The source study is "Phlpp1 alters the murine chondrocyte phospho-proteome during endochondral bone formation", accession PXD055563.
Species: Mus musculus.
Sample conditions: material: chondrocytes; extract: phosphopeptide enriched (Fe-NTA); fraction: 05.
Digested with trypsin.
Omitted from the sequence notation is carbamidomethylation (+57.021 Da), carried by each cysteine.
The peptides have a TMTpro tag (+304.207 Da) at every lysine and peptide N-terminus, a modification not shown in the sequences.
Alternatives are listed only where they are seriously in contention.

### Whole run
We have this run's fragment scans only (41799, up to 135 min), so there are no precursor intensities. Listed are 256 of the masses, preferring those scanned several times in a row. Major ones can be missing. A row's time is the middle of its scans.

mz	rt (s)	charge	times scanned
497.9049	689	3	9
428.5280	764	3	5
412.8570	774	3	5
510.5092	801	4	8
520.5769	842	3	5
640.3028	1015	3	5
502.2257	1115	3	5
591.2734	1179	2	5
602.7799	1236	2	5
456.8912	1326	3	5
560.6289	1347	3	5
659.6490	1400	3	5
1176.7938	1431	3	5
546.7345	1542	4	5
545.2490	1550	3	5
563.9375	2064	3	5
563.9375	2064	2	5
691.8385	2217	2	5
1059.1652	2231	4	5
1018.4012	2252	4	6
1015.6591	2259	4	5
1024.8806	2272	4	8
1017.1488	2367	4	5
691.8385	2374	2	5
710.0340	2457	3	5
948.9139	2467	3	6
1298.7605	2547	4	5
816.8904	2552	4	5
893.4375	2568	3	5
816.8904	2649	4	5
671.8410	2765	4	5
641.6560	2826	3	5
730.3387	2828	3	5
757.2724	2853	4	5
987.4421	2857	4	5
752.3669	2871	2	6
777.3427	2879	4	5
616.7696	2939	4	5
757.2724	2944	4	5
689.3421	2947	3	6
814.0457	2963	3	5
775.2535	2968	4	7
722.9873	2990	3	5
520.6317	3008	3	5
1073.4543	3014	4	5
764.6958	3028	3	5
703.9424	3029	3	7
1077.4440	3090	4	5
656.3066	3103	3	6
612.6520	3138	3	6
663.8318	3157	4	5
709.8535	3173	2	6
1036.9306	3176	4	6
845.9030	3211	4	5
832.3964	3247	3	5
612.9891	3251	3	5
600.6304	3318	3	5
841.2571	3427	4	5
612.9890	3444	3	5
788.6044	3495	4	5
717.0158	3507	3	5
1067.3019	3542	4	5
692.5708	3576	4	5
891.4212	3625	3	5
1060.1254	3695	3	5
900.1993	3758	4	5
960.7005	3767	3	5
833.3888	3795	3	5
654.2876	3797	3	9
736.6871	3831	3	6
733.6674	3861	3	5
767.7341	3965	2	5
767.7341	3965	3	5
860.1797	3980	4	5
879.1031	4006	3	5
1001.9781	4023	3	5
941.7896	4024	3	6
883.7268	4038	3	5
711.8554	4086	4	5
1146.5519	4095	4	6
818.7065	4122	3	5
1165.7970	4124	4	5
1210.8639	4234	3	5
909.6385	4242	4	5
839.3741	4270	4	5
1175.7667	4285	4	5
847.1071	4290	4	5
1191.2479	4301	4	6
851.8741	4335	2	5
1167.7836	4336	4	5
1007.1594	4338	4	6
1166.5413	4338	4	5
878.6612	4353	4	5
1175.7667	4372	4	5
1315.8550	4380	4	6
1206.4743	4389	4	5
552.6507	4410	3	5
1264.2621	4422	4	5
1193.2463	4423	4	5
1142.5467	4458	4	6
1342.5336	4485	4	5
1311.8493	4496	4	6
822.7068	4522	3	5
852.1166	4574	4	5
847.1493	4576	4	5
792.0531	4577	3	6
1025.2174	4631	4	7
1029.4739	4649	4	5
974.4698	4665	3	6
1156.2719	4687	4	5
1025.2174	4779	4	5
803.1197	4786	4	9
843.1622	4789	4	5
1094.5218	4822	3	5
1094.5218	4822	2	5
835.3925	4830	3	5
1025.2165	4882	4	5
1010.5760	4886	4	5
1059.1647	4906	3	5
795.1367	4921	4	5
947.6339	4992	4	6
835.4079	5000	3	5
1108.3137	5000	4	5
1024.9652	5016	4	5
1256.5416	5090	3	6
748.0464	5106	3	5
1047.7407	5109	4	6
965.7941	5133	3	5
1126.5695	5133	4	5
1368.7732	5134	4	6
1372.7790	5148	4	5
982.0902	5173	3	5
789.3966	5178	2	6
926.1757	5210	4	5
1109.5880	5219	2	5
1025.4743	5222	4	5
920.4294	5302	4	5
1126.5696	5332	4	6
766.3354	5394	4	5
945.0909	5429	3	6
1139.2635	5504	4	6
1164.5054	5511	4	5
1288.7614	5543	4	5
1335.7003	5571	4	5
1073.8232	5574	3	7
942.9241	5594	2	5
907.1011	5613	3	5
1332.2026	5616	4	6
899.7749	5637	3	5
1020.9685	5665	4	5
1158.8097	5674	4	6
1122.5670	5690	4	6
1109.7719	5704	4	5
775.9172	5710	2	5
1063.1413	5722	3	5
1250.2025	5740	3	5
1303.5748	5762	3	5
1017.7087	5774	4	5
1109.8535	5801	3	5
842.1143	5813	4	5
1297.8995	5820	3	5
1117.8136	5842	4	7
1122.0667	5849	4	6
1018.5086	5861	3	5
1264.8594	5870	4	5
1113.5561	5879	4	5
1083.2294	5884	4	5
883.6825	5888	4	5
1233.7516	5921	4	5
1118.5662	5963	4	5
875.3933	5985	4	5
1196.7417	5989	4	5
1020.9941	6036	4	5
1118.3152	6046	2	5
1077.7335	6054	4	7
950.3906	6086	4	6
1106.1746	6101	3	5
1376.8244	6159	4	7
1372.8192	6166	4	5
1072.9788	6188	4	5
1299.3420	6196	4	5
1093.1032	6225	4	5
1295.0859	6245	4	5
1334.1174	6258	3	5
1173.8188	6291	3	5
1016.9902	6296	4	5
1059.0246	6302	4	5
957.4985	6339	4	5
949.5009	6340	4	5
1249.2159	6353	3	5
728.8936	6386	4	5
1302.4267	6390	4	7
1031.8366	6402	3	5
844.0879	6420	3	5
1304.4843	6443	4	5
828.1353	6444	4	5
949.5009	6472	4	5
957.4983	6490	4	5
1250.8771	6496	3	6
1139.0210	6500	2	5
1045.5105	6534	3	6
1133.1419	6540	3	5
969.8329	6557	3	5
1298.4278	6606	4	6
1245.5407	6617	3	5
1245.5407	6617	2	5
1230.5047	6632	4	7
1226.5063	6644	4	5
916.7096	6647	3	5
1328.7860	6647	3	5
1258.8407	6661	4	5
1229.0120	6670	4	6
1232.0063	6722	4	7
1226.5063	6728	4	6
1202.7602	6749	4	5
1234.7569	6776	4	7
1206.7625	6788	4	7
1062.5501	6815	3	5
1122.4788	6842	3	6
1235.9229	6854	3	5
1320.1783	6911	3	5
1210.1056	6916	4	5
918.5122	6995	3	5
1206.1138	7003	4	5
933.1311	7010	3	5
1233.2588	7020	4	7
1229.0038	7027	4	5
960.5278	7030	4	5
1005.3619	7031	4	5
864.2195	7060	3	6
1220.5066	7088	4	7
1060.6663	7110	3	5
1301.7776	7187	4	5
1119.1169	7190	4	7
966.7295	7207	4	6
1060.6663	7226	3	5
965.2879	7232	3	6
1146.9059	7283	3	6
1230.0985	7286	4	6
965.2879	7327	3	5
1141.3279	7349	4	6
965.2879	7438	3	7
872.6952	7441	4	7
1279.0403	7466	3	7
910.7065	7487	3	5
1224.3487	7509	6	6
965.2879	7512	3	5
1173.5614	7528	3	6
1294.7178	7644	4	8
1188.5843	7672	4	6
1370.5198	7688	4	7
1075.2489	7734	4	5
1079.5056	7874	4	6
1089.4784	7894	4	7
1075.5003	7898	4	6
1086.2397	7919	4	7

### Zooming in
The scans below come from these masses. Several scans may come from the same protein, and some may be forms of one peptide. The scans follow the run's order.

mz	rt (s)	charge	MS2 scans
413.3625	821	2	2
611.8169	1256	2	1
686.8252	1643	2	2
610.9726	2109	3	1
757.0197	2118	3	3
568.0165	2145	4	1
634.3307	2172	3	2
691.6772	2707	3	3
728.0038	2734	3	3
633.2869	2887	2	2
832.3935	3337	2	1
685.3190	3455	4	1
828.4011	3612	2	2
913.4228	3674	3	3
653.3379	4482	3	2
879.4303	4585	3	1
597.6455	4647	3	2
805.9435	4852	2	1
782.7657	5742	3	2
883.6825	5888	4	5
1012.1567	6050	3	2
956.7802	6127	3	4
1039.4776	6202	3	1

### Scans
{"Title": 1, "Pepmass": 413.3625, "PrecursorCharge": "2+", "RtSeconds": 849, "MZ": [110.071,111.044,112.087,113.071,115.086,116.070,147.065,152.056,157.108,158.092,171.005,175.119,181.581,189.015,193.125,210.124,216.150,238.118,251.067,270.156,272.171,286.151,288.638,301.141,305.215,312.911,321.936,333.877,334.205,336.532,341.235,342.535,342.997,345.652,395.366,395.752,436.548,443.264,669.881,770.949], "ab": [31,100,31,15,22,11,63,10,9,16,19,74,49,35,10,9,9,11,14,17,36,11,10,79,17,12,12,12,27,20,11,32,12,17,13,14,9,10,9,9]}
Leading candidate: no confident match

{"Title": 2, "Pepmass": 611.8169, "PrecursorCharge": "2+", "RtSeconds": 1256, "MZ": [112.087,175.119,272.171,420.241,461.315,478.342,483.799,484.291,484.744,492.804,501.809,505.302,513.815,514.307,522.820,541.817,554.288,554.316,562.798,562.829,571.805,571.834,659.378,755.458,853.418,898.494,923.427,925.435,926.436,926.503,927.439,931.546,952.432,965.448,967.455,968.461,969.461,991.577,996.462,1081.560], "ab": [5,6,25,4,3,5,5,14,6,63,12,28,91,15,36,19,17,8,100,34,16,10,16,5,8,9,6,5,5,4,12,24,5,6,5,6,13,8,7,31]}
Leading candidate: DRT(+79.97)PPPR
Confidence: very likely, 90%
Assigned peaks:
562.829,p-98(2+)
272.171,y2
659.378,b3-98
175.119,y1
112.087,imm R-17
420.241,b1

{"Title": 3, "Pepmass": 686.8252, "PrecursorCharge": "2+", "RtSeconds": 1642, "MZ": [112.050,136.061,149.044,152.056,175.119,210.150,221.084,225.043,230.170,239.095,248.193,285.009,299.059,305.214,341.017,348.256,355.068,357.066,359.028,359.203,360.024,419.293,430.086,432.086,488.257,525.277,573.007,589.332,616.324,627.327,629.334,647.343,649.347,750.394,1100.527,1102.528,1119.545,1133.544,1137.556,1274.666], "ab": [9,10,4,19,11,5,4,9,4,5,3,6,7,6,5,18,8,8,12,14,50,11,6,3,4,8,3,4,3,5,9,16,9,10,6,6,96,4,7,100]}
Leading candidate: SQETPS(+79.97)PSR
Confidence: very likely, 90%
Assigned peaks:
359.203,y3
175.119,y1
750.394,b4
649.347,b3
525.277,y5-98
305.214,intact tag

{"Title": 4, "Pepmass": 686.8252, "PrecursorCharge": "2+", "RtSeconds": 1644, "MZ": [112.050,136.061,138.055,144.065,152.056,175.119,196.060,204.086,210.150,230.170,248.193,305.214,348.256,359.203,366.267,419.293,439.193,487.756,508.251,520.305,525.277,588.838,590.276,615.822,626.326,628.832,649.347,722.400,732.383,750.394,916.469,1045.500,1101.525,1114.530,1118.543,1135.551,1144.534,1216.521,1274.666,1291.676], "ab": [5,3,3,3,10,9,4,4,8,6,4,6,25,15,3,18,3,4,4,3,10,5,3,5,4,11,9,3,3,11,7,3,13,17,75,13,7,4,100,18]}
Same precursor as scan 3 and at about the same time. Shared peaks include that scan's b3, b4, y1 and y3.
Leading candidate: SQETPS(+79.97)PSR
Confidence: near certain, 99%
Assigned peaks:
359.203,y3
750.394,b4
525.277,y5-98
175.119,y1
649.347,b3
916.469,b6-98
305.214,intact tag
626.326,y6-98
520.305,b2
732.383,b4-18
722.400,a4

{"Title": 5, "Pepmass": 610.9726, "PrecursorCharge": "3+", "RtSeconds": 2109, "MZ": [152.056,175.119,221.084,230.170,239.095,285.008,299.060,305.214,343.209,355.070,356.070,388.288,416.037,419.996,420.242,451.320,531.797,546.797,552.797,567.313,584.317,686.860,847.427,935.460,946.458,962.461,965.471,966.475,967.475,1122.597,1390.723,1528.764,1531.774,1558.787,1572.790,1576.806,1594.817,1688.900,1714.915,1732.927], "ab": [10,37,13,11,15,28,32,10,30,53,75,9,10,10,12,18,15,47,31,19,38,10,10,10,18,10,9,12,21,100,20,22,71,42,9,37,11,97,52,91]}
Leading candidate: RELTGSNASTS(+79.97)PAR
Confidence: likely, 65%
Alternatives: RELTGSNAS(+79.97)TSPAR [long shot, 15%]; RELTGSNAST(+79.97)SPAR [long shot, 10%]
The site of the modification is ambiguous.
Assigned peaks (first sequence):
1558.787,b13-98
175.119,y1
343.209,y3
1390.723,b11-98
567.313,b8(2+)
531.797,b7(2+)
305.214,intact tag

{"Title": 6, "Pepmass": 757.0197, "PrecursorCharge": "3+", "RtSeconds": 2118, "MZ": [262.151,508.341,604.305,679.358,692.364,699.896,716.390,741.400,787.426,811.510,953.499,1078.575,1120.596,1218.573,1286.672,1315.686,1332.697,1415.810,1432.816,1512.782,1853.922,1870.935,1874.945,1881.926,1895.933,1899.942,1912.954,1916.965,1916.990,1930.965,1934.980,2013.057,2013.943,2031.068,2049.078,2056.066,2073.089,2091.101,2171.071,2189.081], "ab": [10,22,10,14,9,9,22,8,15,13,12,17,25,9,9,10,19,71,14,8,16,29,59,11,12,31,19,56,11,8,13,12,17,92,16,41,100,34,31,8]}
Leading candidate: GGPAEAPS(+79.97)PRGS(+79.97)PRPESR
Confidence: very likely, 90%
Assigned peaks:
1120.596,y10-98
716.390,b5
787.426,b6
953.499,b8-98
262.151,y2
1218.573,y10
741.400,y6

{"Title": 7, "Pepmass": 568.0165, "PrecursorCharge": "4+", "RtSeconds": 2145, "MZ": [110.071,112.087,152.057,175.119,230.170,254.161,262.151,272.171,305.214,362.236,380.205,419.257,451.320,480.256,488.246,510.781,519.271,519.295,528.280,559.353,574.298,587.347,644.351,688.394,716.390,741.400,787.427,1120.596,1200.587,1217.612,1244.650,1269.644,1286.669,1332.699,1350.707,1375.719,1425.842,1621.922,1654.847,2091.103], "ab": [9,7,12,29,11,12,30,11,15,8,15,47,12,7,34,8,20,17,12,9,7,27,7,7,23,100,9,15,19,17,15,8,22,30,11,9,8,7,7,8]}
Same neutral mass as scan 6, at another charge and at about the same time. Recurring here: that scan's b5, b6, y2 and y6.
Leading candidate: GGPAEAPS(+79.97)PRGS(+79.97)PRPESR
Confidence: near certain, 99%
Assigned peaks:
741.400,y6
419.257,b2
488.246,y4
262.151,y2
175.119,y1
587.347,b4
716.390,b5
305.214,intact tag
1120.596,y10-98
254.161,int(PR)
787.427,b6
559.353,a4
362.236,b1
644.351,y5
480.256,int(PRPE)
112.087,imm R-17
688.394,a5

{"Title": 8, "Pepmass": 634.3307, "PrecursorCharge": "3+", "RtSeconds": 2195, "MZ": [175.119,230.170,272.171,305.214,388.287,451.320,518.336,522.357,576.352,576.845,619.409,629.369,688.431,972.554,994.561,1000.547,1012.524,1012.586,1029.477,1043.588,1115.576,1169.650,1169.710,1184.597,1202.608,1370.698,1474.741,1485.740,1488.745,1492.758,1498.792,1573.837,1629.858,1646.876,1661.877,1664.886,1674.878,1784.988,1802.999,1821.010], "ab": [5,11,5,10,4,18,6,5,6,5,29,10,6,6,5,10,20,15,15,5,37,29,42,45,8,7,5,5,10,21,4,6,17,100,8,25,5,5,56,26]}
Leading candidate: GRQPGAEDS(+79.97)PAK
Confidence: near certain, 99%
Assigned peaks:
1184.597,b9-98
1115.576,b8
619.409,y3
451.320,y1
629.369,b3-17
1000.547,b7
305.214,intact tag
972.554,a7
688.431,y4-98
518.336,b2
522.357,y2

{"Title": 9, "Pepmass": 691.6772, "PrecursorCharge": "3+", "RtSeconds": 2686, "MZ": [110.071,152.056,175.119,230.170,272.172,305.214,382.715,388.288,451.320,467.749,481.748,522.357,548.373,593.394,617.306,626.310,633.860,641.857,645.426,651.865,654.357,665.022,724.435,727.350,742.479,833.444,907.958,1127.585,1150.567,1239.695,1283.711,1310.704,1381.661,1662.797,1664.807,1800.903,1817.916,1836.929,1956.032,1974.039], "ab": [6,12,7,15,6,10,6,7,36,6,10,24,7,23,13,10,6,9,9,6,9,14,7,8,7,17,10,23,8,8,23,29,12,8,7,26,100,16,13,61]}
Leading candidate: SRSES(+79.97)ETSTMAAK
Confidence: very likely, 90%
Assigned peaks:
451.320,y1
522.357,y2
593.394,y3
833.444,b5-98
626.310,b9-98(2+)
481.748,b6-98(2+)
305.214,intact tag
727.350,b11-98(2+)
1150.567,b8-98
724.435,y4
382.715,b4(2+)

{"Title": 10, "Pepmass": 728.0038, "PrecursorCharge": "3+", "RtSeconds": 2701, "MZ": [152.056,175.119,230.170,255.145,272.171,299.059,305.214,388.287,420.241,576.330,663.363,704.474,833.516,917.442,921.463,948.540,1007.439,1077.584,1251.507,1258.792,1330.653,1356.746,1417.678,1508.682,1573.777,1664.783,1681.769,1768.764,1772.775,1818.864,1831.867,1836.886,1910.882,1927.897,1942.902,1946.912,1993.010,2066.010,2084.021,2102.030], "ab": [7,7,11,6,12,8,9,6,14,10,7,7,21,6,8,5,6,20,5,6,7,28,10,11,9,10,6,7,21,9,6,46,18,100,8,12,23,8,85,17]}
Leading candidate: DGVSCS(+79.97)DEDEKPR
Confidence: very likely, 95%
Assigned peaks:
833.516,y4
1077.584,y6
420.241,b1
272.171,y2
1508.682,y10-98
1664.783,y12-98
576.330,b3
305.214,intact tag
175.119,y1
704.474,y3
663.363,b4
1007.439,b7-98
255.145,y2-17
948.540,y5
1251.507,b9-98

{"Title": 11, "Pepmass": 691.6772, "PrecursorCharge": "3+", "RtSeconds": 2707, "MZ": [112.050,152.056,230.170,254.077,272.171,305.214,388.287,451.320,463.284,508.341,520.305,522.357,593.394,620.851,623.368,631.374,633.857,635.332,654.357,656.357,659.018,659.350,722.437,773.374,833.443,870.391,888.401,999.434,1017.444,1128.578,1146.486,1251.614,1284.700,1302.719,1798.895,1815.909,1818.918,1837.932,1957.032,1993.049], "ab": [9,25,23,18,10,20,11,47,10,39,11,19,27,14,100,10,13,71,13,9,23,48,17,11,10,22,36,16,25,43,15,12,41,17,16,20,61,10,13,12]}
Leading candidate: SRSES(+79.97)ETSTMAAK
Confidence: long shot, 25%
Alternatives: SRSESETS(+79.97)TMAAK [long shot, 20%]; SRSESET(+79.97)STMAAK [long shot, 20%]; SRSESETST(+79.97)MAAK [long shot, 10%]
The site of the modification is ambiguous.
Assigned peaks (first sequence):
659.350,p-98(3+) 13C
451.320,y1
593.394,y3
659.018,p-98(3+)
305.214,intact tag
522.357,y2
1251.614,b9-98
833.443,b5-98

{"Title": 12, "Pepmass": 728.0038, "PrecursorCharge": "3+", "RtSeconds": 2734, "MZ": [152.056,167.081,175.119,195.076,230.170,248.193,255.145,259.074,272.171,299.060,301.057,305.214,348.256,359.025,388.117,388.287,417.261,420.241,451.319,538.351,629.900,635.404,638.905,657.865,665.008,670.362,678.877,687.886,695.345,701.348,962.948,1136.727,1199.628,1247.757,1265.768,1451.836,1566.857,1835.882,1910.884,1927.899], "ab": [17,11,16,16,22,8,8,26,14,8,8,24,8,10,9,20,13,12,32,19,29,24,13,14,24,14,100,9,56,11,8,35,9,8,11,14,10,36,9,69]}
Same precursor as scan 10. A modification may sit on another residue here, which would move the fragments between the two sites. Recurring here: that scan's b1, y1 and y2.
Leading candidate: DGVS(+79.97)CSDEDEKPR
Confidence: likely, 65%
Alternatives: DGVSCS(+79.97)DEDEKPR [long shot, 25%]
The site of the modification is ambiguous.
Assigned peaks (first sequence):
695.345,p-98(3+)
305.214,intact tag
175.119,y1
272.171,y2
417.261,y4(2+)
420.241,b1
255.145,y2-17

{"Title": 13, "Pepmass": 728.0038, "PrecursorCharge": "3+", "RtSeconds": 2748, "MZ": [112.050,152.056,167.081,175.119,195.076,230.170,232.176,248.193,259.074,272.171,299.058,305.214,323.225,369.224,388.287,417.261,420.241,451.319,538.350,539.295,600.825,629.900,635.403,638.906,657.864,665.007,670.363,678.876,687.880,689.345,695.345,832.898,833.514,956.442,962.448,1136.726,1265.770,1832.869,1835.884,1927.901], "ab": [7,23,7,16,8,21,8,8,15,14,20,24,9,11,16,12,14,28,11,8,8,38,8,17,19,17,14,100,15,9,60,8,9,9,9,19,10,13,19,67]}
Same precursor as scan 10. A modification may sit on another residue here, which would move the fragments between the two sites. Shared peaks include scan 10's b1, y1, y2 and y4.
Leading candidate: DGVS(+79.97)CSDEDEKPR
Confidence: likely, 65%
Alternatives: DGVSCS(+79.97)DEDEKPR [long shot, 25%]
The site of the modification is ambiguous.
Assigned peaks (first sequence):
695.345,p-98(3+)
305.214,intact tag
175.119,y1
420.241,b1
272.171,y2
417.261,y4(2+)
833.514,y4
539.295,y6(2+)
832.898,y12-98(2+)

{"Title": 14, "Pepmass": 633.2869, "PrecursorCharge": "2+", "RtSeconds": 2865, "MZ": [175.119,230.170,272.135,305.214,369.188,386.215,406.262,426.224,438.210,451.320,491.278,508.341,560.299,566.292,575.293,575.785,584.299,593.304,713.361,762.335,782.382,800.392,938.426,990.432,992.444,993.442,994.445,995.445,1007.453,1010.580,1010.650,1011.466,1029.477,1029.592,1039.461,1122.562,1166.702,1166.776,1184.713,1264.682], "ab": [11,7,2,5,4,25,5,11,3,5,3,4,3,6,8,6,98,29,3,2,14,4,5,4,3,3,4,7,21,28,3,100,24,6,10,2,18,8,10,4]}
Leading candidate: TCFS(+79.97)PNR
Confidence: near certain, 99%
Assigned peaks:
584.299,p-98(2+)
386.215,y3
782.382,b4-98
175.119,y1
566.292,b2
406.262,b1
305.214,intact tag
369.188,y3-17
713.361,b3
762.335,y6-98
272.135,y2-17

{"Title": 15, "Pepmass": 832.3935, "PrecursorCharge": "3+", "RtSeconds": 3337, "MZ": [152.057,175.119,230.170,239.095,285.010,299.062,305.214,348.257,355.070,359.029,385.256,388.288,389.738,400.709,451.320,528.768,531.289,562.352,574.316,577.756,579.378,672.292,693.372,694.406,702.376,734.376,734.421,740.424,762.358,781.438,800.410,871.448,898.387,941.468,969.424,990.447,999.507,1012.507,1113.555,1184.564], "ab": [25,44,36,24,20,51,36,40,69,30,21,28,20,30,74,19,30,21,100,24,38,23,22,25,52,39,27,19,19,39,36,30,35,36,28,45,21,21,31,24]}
Leading candidate: AS(+79.97)EPEAQGEVTACSDQK
Confidence: near certain, 99%
Assigned peaks:
574.316,b3-98
451.320,y1
348.257,a1
781.438,y4
579.378,y2
305.214,intact tag
800.410,b5-98
941.468,y5
898.387,b5
1113.555,y7
871.448,b6-98
969.424,b6
694.406,y3
672.292,b3
999.507,b7-98
562.352,y2-17
1012.507,y6

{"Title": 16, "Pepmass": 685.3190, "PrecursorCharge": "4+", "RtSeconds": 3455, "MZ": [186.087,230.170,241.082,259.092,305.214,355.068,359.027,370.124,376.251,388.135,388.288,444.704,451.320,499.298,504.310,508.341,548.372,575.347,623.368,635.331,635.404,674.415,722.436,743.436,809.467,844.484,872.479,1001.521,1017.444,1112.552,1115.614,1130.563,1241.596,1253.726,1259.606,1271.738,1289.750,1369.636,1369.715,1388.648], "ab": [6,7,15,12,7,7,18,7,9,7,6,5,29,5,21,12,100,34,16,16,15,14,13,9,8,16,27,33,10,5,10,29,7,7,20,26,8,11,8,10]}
Leading candidate: AQAVS(+79.97)EEEEEEEGQSSSPK
Confidence: near certain, 99%
Assigned peaks:
548.372,y2
575.347,b3
1001.521,b7-98
1130.563,b8-98
451.320,y1
872.479,b6-98
504.310,b2
1259.606,b9-98
241.082,int(EE-18)
635.404,y3
674.415,b4
722.436,y4
259.092,int(EE)
1369.636,p(2+)
1388.648,b10-98
376.251,b1
743.436,b5-98
809.467,y5
305.214,intact tag
370.124,int(EEE-18)
388.135,int(EEE)
186.087,int(GQ)

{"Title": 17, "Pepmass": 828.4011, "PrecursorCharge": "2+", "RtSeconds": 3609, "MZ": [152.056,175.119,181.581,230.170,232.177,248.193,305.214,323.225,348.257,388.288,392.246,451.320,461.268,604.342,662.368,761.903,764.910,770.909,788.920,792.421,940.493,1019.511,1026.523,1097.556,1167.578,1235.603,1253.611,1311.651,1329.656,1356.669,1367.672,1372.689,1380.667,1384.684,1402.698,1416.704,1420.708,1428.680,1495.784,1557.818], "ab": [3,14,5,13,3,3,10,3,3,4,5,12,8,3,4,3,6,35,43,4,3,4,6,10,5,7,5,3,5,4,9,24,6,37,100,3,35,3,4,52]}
Leading candidate: SS(+79.97)ASFSTTAVSAR
Confidence: very likely, 85%
Assigned peaks:
175.119,y1
1097.556,y11
305.214,intact tag
461.268,b2-98
1026.523,y10
392.246,b1
792.421,y8
604.342,y6

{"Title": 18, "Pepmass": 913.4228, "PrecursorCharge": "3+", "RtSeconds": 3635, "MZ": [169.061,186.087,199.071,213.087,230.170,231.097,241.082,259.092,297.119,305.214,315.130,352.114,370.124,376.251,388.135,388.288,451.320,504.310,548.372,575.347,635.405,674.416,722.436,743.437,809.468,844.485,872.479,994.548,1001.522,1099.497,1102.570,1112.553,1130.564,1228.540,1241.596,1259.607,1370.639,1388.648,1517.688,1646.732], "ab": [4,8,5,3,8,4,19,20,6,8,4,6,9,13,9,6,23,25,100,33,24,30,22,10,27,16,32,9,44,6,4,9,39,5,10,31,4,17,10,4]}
The same neutral mass as scan 16, in a different charge state, but 3 min later. Shared peaks include that scan's b2, b3, b4, y1, y2, y3, y4 and y5.
Leading candidate: AQAVS(+79.97)EEEEEEEGQSSSPK
Confidence: near certain, 99%
Assigned peaks:
548.372,y2
1001.522,b7-98
1130.564,b8-98
575.347,b3
872.479,b6-98
1259.607,b9-98
674.416,b4
809.468,y5
504.310,b2
635.405,y3
451.320,y1
722.436,y4
259.092,int(EE)
241.082,int(EE-18)
1388.648,b10-98
376.251,b1
743.437,b5-98
1517.688,b11-98
994.548,y7
370.124,int(EEE-18)
388.135,int(EEE)
186.087,int(GQ)
305.214,intact tag
1099.497,b7
297.119,int(EGQ-18)
1228.540,b8
231.097,int(EE-28)
1646.732,b12-98
315.130,int(EGQ)

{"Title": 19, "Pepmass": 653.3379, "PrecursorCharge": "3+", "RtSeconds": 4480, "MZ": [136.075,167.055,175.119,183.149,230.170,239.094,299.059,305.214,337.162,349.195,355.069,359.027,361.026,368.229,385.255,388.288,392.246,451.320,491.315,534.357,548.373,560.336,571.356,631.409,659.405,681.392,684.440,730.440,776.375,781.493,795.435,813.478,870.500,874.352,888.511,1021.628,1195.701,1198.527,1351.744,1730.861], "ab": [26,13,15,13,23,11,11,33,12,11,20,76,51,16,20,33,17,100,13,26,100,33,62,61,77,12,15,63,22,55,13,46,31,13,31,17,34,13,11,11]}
Leading candidate: SVS(+79.97)VATGLNM(+15.99)M(+15.99)K
Confidence: near certain, 99%
Assigned peaks:
451.320,y1
659.405,b4-98
730.440,b5-98
560.336,b3-98
305.214,intact tag
888.511,b7-98
534.357,y2-64
392.246,b1
795.435,y4-64
491.315,b2
681.392,y3-64

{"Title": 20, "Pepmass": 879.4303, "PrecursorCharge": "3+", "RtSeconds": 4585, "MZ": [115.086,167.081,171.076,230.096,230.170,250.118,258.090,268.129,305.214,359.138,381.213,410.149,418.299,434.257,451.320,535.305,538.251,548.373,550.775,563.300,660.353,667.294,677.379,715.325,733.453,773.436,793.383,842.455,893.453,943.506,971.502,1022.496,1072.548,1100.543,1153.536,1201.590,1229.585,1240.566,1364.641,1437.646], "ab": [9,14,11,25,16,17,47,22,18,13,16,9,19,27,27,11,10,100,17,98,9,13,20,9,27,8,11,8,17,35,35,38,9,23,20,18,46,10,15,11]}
Leading candidate: LSGDSEEMSQS(+79.97)PTGLGQPK
Confidence: likely, 80%
Alternatives: LSGDSEEMSQSPT(+79.97)GLGQPK [long shot, 15%]
The site of the modification is ambiguous.
Assigned peaks (first sequence):
548.373,y2
1022.496,b7
451.320,y1
733.453,y4
1153.536,b8
677.379,b4
418.299,b1
305.214,intact tag
893.453,b6
1437.646,b11-98
1240.566,b9

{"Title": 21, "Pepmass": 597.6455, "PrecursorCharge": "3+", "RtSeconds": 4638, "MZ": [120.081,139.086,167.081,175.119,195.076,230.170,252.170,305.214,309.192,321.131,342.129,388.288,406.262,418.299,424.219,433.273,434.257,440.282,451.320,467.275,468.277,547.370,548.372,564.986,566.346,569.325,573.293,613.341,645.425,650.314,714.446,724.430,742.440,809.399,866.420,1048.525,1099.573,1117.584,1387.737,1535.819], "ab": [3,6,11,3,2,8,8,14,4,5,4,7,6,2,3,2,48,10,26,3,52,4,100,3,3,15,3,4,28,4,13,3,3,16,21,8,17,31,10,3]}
Leading candidate: YPEDGLS(+79.97)PPK
Confidence: near certain, 99%
Assigned peaks:
548.372,y2
468.277,b1
645.425,y3
451.320,y1
866.420,b5
809.399,b4
305.214,intact tag
714.446,y4-98
440.282,a1
1048.525,b7-98
342.129,int(PED)
613.341,y9-98(2+)
564.986,p-98(3+)

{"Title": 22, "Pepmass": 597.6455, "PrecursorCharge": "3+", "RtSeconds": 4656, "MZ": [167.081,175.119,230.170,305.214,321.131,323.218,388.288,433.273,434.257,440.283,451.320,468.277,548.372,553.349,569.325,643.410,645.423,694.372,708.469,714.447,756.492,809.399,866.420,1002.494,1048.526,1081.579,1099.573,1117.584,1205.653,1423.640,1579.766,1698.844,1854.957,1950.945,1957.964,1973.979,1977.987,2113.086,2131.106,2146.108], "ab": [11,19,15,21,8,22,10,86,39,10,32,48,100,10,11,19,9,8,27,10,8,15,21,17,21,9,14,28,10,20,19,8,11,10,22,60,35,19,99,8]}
Same precursor as scan 21 and at about the same time. The peaks in common include that scan's b1, b4, b5, y1, y2 and y3.
Leading candidate: YPEDGLS(+79.97)PPK
Confidence: near certain, 99%
Assigned peaks:
548.372,y2
468.277,b1
451.320,y1
323.218,y3(2+)
866.420,b5
1048.526,b7-98
305.214,intact tag
809.399,b4
714.447,y4-98
440.283,a1
645.423,y3
694.372,b3

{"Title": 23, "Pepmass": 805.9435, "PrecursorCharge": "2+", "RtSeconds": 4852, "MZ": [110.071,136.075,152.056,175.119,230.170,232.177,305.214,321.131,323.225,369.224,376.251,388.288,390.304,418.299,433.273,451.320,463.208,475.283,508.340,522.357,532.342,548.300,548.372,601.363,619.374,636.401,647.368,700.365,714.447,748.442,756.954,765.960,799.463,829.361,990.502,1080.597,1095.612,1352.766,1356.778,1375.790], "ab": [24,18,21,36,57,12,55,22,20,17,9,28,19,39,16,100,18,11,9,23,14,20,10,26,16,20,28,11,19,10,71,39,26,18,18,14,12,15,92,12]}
Leading candidate: INS(+79.97)IYNAK
Confidence: near certain, 99%
Assigned peaks:
451.320,y1
756.954,p-98(2+)
305.214,intact tag
418.299,b1
601.363,b3-98
799.463,y4
522.357,y2
636.401,y3
714.447,b4-98
390.304,a1
136.075,imm Y
619.374,y3-17
532.342,b2
1095.612,y7-98

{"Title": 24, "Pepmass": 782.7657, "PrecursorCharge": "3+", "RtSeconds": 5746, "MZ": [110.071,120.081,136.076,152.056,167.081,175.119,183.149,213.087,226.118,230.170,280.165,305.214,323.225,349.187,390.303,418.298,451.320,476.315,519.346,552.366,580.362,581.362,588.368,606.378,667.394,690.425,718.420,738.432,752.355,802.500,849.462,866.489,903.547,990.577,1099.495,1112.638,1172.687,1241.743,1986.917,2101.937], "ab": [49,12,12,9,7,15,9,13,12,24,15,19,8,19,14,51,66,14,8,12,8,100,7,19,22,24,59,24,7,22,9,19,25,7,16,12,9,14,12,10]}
Leading candidate: LTSPVTSIS(+79.97)PIQASEK
Confidence: near certain, 98%
Assigned peaks:
451.320,y1
418.298,b1
903.547,b6
738.432,y4
667.394,y3
802.500,b5
305.214,intact tag
866.489,y5
606.378,b3
390.303,a1
849.462,y5-17
1172.687,b9-98
519.346,b2
580.362,y2
588.368,b3-18
990.577,b7

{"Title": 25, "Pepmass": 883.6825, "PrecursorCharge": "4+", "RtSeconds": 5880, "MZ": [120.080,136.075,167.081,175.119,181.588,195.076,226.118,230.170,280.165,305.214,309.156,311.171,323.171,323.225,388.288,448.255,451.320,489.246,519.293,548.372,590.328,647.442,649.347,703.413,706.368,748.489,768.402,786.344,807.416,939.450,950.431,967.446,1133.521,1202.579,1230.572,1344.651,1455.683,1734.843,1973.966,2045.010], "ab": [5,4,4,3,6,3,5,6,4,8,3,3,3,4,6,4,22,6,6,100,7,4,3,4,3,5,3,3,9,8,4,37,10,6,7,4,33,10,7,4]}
Leading candidate: TENGTCPS(+79.97)PPQPLS(+79.97)PAAALGSGSAATVPK
Confidence: toss-up, 55%
Alternatives: TENGTCPS(+79.97)PPQPLSPAAALGSGS(+79.97)AATVPK [long shot, 15%]; TENGTCPS(+79.97)PPQPLSPAAALGS(+79.97)GSAATVPK [long shot, 15%]
The site of the modification is ambiguous.
Assigned peaks (first sequence):
548.372,y2
967.446,b6
1455.683,b11-98
451.320,y1
1133.521,b8-98
807.416,b5
305.214,intact tag
939.450,a6
1230.572,b9-98
226.118,int(PQ)
748.489,y4
647.442,y3
649.347,b3
323.171,int(PPQ)
706.368,b4
311.171,int(PAAA)

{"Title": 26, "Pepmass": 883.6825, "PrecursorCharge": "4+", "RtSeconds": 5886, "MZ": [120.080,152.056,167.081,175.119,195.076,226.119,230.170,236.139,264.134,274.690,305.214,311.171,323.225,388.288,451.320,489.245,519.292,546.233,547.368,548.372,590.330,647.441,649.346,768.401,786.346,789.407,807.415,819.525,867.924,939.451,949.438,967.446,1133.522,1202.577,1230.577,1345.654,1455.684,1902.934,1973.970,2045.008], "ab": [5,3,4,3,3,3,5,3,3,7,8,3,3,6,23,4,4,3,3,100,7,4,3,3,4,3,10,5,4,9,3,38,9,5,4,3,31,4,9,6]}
Leading candidate: TENGTCPS(+79.97)PPQPLS(+79.97)PAAALGSGSAATVPK
Confidence: toss-up, 55%
Alternatives: TENGTCPS(+79.97)PPQPLSPAAALGS(+79.97)GSAATVPK [long shot, 15%]; TENGTCPS(+79.97)PPQPLSPAAALGSGS(+79.97)AATVPK [long shot, 15%]
The site of the modification is ambiguous.
Assigned peaks (first sequence):
548.372,y2
967.446,b6
1455.684,b11-98
451.320,y1
807.415,b5
1133.522,b8-98
939.451,a6
305.214,intact tag
274.690,y2(2+)
819.525,y5
647.441,y3
1230.577,b9-98
949.438,b6-18
546.233,int(PLS(+79.97)PA)
789.407,b5-18
226.119,int(PQ)
311.171,int(PAAA)
649.346,b3

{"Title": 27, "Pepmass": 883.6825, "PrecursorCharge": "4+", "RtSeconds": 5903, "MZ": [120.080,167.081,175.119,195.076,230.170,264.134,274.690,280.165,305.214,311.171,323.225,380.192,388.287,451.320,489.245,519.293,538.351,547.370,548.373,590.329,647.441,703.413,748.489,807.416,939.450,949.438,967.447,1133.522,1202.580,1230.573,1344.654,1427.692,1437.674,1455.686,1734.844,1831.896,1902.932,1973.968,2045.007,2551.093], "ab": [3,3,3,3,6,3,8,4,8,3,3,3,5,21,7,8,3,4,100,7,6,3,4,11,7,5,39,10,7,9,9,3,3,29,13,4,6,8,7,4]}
Leading candidate: TENGTCPS(+79.97)PPQPLS(+79.97)PAAALGSGSAATVPK
Confidence: toss-up, 55%
Alternatives: TENGTCPS(+79.97)PPQPLSPAAALGSGS(+79.97)AATVPK [long shot, 15%]; TENGTCPS(+79.97)PPQPLSPAAALGS(+79.97)GSAATVPK [long shot, 15%]
The site of the modification is ambiguous.
Assigned peaks (first sequence):
548.373,y2
967.447,b6
1455.686,b11-98
451.320,y1
807.416,b5
1133.522,b8-98
1230.573,b9-98
305.214,intact tag
274.690,y2(2+)
939.450,a6
647.441,y3
949.438,b6-18
748.489,y4
311.171,int(PAAA)

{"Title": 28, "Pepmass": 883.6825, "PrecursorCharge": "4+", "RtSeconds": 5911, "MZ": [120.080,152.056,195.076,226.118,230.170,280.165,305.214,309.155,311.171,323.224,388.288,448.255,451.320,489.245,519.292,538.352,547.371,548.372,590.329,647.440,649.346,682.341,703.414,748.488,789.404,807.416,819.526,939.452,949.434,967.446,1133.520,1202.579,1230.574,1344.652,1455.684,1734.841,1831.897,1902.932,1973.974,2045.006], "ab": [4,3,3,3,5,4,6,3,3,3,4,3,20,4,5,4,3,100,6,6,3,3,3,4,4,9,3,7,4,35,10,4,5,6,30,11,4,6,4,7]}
Leading candidate: TENGTCPS(+79.97)PPQPLS(+79.97)PAAALGSGSAATVPK
Confidence: toss-up, 60%
Alternatives: TENGTCPS(+79.97)PPQPLSPAAALGS(+79.97)GSAATVPK [long shot, 15%]; TENGTCPS(+79.97)PPQPLSPAAALGSGS(+79.97)AATVPK [long shot, 15%]
The site of the modification is ambiguous.
Assigned peaks (first sequence):
548.372,y2
967.446,b6
1455.684,b11-98
451.320,y1
1133.520,b8-98
807.416,b5
939.452,a6
305.214,intact tag
647.440,y3
1230.574,b9-98
949.434,b6-18
789.404,b5-18
748.488,y4
819.526,y5
226.118,int(PQ)
311.171,int(PAAA)
649.346,b3

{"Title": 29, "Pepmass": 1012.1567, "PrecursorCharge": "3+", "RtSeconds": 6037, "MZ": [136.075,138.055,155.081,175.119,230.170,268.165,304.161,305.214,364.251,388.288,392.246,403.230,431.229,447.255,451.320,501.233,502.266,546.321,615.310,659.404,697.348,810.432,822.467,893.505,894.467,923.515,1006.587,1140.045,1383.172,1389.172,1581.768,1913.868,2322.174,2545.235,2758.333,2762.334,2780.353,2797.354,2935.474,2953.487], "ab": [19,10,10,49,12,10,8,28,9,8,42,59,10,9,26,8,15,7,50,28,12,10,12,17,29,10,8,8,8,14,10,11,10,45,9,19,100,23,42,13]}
Leading candidate: SPGLYAIGYEECIERPLS(+79.97)PDVER
Confidence: near certain, 99%
Assigned peaks:
403.230,y3
615.310,y5
175.119,y1
2545.235,y22-98
392.246,b1
894.467,y8-98
659.404,b4
305.214,intact tag
136.075,imm Y
893.505,b6
502.266,int(PGLYA)
822.467,b5
1581.768,y13-98
268.165,int(PGL)
431.229,int(PGLY)
155.081,int(PG)
2322.174,b18-98
364.251,a1
501.233,y4-17
1006.587,b7
304.161,y2
546.321,b3

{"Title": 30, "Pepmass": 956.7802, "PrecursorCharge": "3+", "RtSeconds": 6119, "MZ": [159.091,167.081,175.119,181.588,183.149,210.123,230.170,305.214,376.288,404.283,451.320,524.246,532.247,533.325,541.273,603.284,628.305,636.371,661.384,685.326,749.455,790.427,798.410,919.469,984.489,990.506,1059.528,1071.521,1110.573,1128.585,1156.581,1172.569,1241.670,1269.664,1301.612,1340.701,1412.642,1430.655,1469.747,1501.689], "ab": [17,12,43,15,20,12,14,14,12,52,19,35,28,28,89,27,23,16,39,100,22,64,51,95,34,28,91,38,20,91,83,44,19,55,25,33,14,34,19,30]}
Leading candidate: VEQEEAS(+79.97)PLAEETSWLGSPGPDR
Confidence: near certain, 99%
Assigned peaks:
685.326,y7
919.469,b5
1059.528,b7-98
541.273,y5
1156.581,b8-98
790.427,b4
1269.664,b9-98
404.283,b1
798.410,y8
1172.569,y11
175.119,y1
661.384,b3
1071.521,y10
524.246,y5-17
1430.655,y13
984.489,y9
1340.701,b10-98
1501.689,y14
990.506,b6
533.325,b2
1301.612,y12
628.305,y6
1469.747,b11-98
159.091,imm W
1412.642,y13-18
305.214,intact tag
376.288,a1

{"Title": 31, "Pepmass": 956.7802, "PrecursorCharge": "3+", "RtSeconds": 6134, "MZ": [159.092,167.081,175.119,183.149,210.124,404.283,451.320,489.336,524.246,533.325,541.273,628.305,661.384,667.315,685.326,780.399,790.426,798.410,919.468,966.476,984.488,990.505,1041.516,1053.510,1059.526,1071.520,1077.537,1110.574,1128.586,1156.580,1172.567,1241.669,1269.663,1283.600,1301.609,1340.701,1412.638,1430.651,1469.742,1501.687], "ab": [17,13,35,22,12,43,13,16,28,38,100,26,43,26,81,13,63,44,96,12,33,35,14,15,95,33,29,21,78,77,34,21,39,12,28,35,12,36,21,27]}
Same precursor as scan 30 and at about the same time. Shared peaks include that scan's y7, y8, y9, y10, y11, y12, y13 and y14.
Leading candidate: VEQEEAS(+79.97)PLAEETSWLGSPGPDR
Confidence: near certain, 99%
Assigned peaks:
541.273,y5
919.468,b5
1059.526,b7-98
685.326,y7
1156.580,b8-98
790.426,b4
798.410,y8
661.384,b3
404.283,b1
1269.663,b9-98
533.325,b2
1430.651,y13
990.505,b6
1340.701,b10-98
175.119,y1
1172.567,y11
984.488,y9
1071.520,y10
524.246,y5-17
1301.609,y12
1501.687,y14
667.315,y7-18
628.305,y6
1469.742,b11-98
159.092,imm W
1053.510,y10-18
780.399,y8-18
1412.638,y13-18
1283.600,y12-18
966.476,y9-18

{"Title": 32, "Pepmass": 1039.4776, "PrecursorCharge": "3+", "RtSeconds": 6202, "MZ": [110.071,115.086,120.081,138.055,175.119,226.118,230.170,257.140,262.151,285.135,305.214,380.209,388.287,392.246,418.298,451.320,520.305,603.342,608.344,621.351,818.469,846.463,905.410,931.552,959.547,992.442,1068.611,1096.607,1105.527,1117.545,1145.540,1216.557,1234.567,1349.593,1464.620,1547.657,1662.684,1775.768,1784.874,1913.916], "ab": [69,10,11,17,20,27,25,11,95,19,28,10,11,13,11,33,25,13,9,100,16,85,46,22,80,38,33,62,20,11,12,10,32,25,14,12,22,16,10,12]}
Leading candidate: SQTPQLHFLDT(+79.97)DDEISPTSWGDSR
Confidence: near certain, 99%
Assigned peaks:
621.351,b3
262.151,y2
846.463,b5
959.547,b6
110.071,imm H
1096.607,b7
905.410,y8
992.442,y9
1068.611,a7
1234.567,y11
305.214,intact tag
226.118,int(PQ)
1349.593,y12
520.305,b2
1662.684,y15-98
931.552,a6
1105.527,y10
175.119,y1
285.135,int(HF)
1775.768,y16-98
818.469,a5
1464.620,y13
603.342,b3-18
392.246,b1
1547.657,y14-98
1913.916,b14-98
257.140,int(HF-28)
120.081,imm F
1784.874,b13-98
1216.557,y11-18

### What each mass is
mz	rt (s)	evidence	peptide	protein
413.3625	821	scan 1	unassigned	-
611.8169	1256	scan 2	DRT(+79.97)PPPR	Rps26
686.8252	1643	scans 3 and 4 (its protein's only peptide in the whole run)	SQETPS(+79.97)PSR	Zscan20 (rests on one peptide)
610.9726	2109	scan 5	RELTGSNASTS(+79.97)PAR (site uncertain)	Baz2a
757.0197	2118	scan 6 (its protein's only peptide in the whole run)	GGPAEAPS(+79.97)PRGS(+79.97)PRPESR	Tmem245 (rests on one peptide)
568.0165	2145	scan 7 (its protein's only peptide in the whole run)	GGPAEAPS(+79.97)PRGS(+79.97)PRPESR	Tmem245 (rests on one peptide)
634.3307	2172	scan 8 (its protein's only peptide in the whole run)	GRQPGAEDS(+79.97)PAK	Sgpp1 (rests on one peptide)
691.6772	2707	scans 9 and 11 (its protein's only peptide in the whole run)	SRSES(+79.97)ETSTMAAK	Ark2n (rests on one peptide)
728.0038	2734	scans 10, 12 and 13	DGVSCS(+79.97)DEDEKPR	Emsy
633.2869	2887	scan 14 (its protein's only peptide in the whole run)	TCFS(+79.97)PNR	Eif3f (rests on one peptide)
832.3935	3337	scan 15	AS(+79.97)EPEAQGEVTACSDQK	Ddx24
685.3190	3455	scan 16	AQAVS(+79.97)EEEEEEEGQSSSPK	Ddx24
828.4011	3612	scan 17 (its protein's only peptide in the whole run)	SS(+79.97)ASFSTTAVSAR	Stxbp1 (rests on one peptide)
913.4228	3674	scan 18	AQAVS(+79.97)EEEEEEEGQSSSPK	Ddx24
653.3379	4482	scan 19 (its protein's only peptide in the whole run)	SVS(+79.97)VATGLNM(+15.99)M(+15.99)K	Baiap2l1 (rests on one peptide)
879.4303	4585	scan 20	LSGDSEEMSQS(+79.97)PTGLGQPK (site uncertain)	Baz2a
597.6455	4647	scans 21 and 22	YPEDGLS(+79.97)PPK	Baz2a
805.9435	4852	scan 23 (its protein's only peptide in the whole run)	INS(+79.97)IYNAK	Dennd2b (rests on one peptide)
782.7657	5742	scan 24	LTSPVTSIS(+79.97)PIQASEK	Emsy
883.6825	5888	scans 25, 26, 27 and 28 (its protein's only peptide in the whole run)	TENGTCPS(+79.97)PPQPLS(+79.97)PAAALGSGSAATVPK (site uncertain)	Foxc1 (rests on one peptide)
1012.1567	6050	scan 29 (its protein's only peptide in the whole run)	SPGLYAIGYEECIERPLS(+79.97)PDVER	Msantd2 (rests on one peptide)
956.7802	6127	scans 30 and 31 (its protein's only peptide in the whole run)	VEQEEAS(+79.97)PLAEETSWLGSPGPDR	Zkscan4 (rests on one peptide)
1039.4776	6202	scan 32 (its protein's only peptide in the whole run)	SQTPQLHFLDT(+79.97)DDEISPTSWGDSR	Smg6 (rests on one peptide)

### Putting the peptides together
- Scans 5, 20, 21 and 22: 3 peptides of Bromodomain adjacent to zinc finger domain protein 2A (Baz2a, Q91YE5). These scans cover residues 1164-1177, 1373-1391 and 1761-1770 of its 1889 residues.
- Scans 10, 12, 13 and 24: 2 peptides of BRCA2-interacting transcriptional repressor EMSY (Emsy, Q8BMB0). These scans cover residues 154-166 and 1077-1092 of its 1264 residues.
- Scans 15, 16 and 18: 2 peptides of ATP-dependent RNA helicase DDX24 (Ddx24, Q9ESV0). These scans cover residues 76-94 and 122-138 of its 857 residues.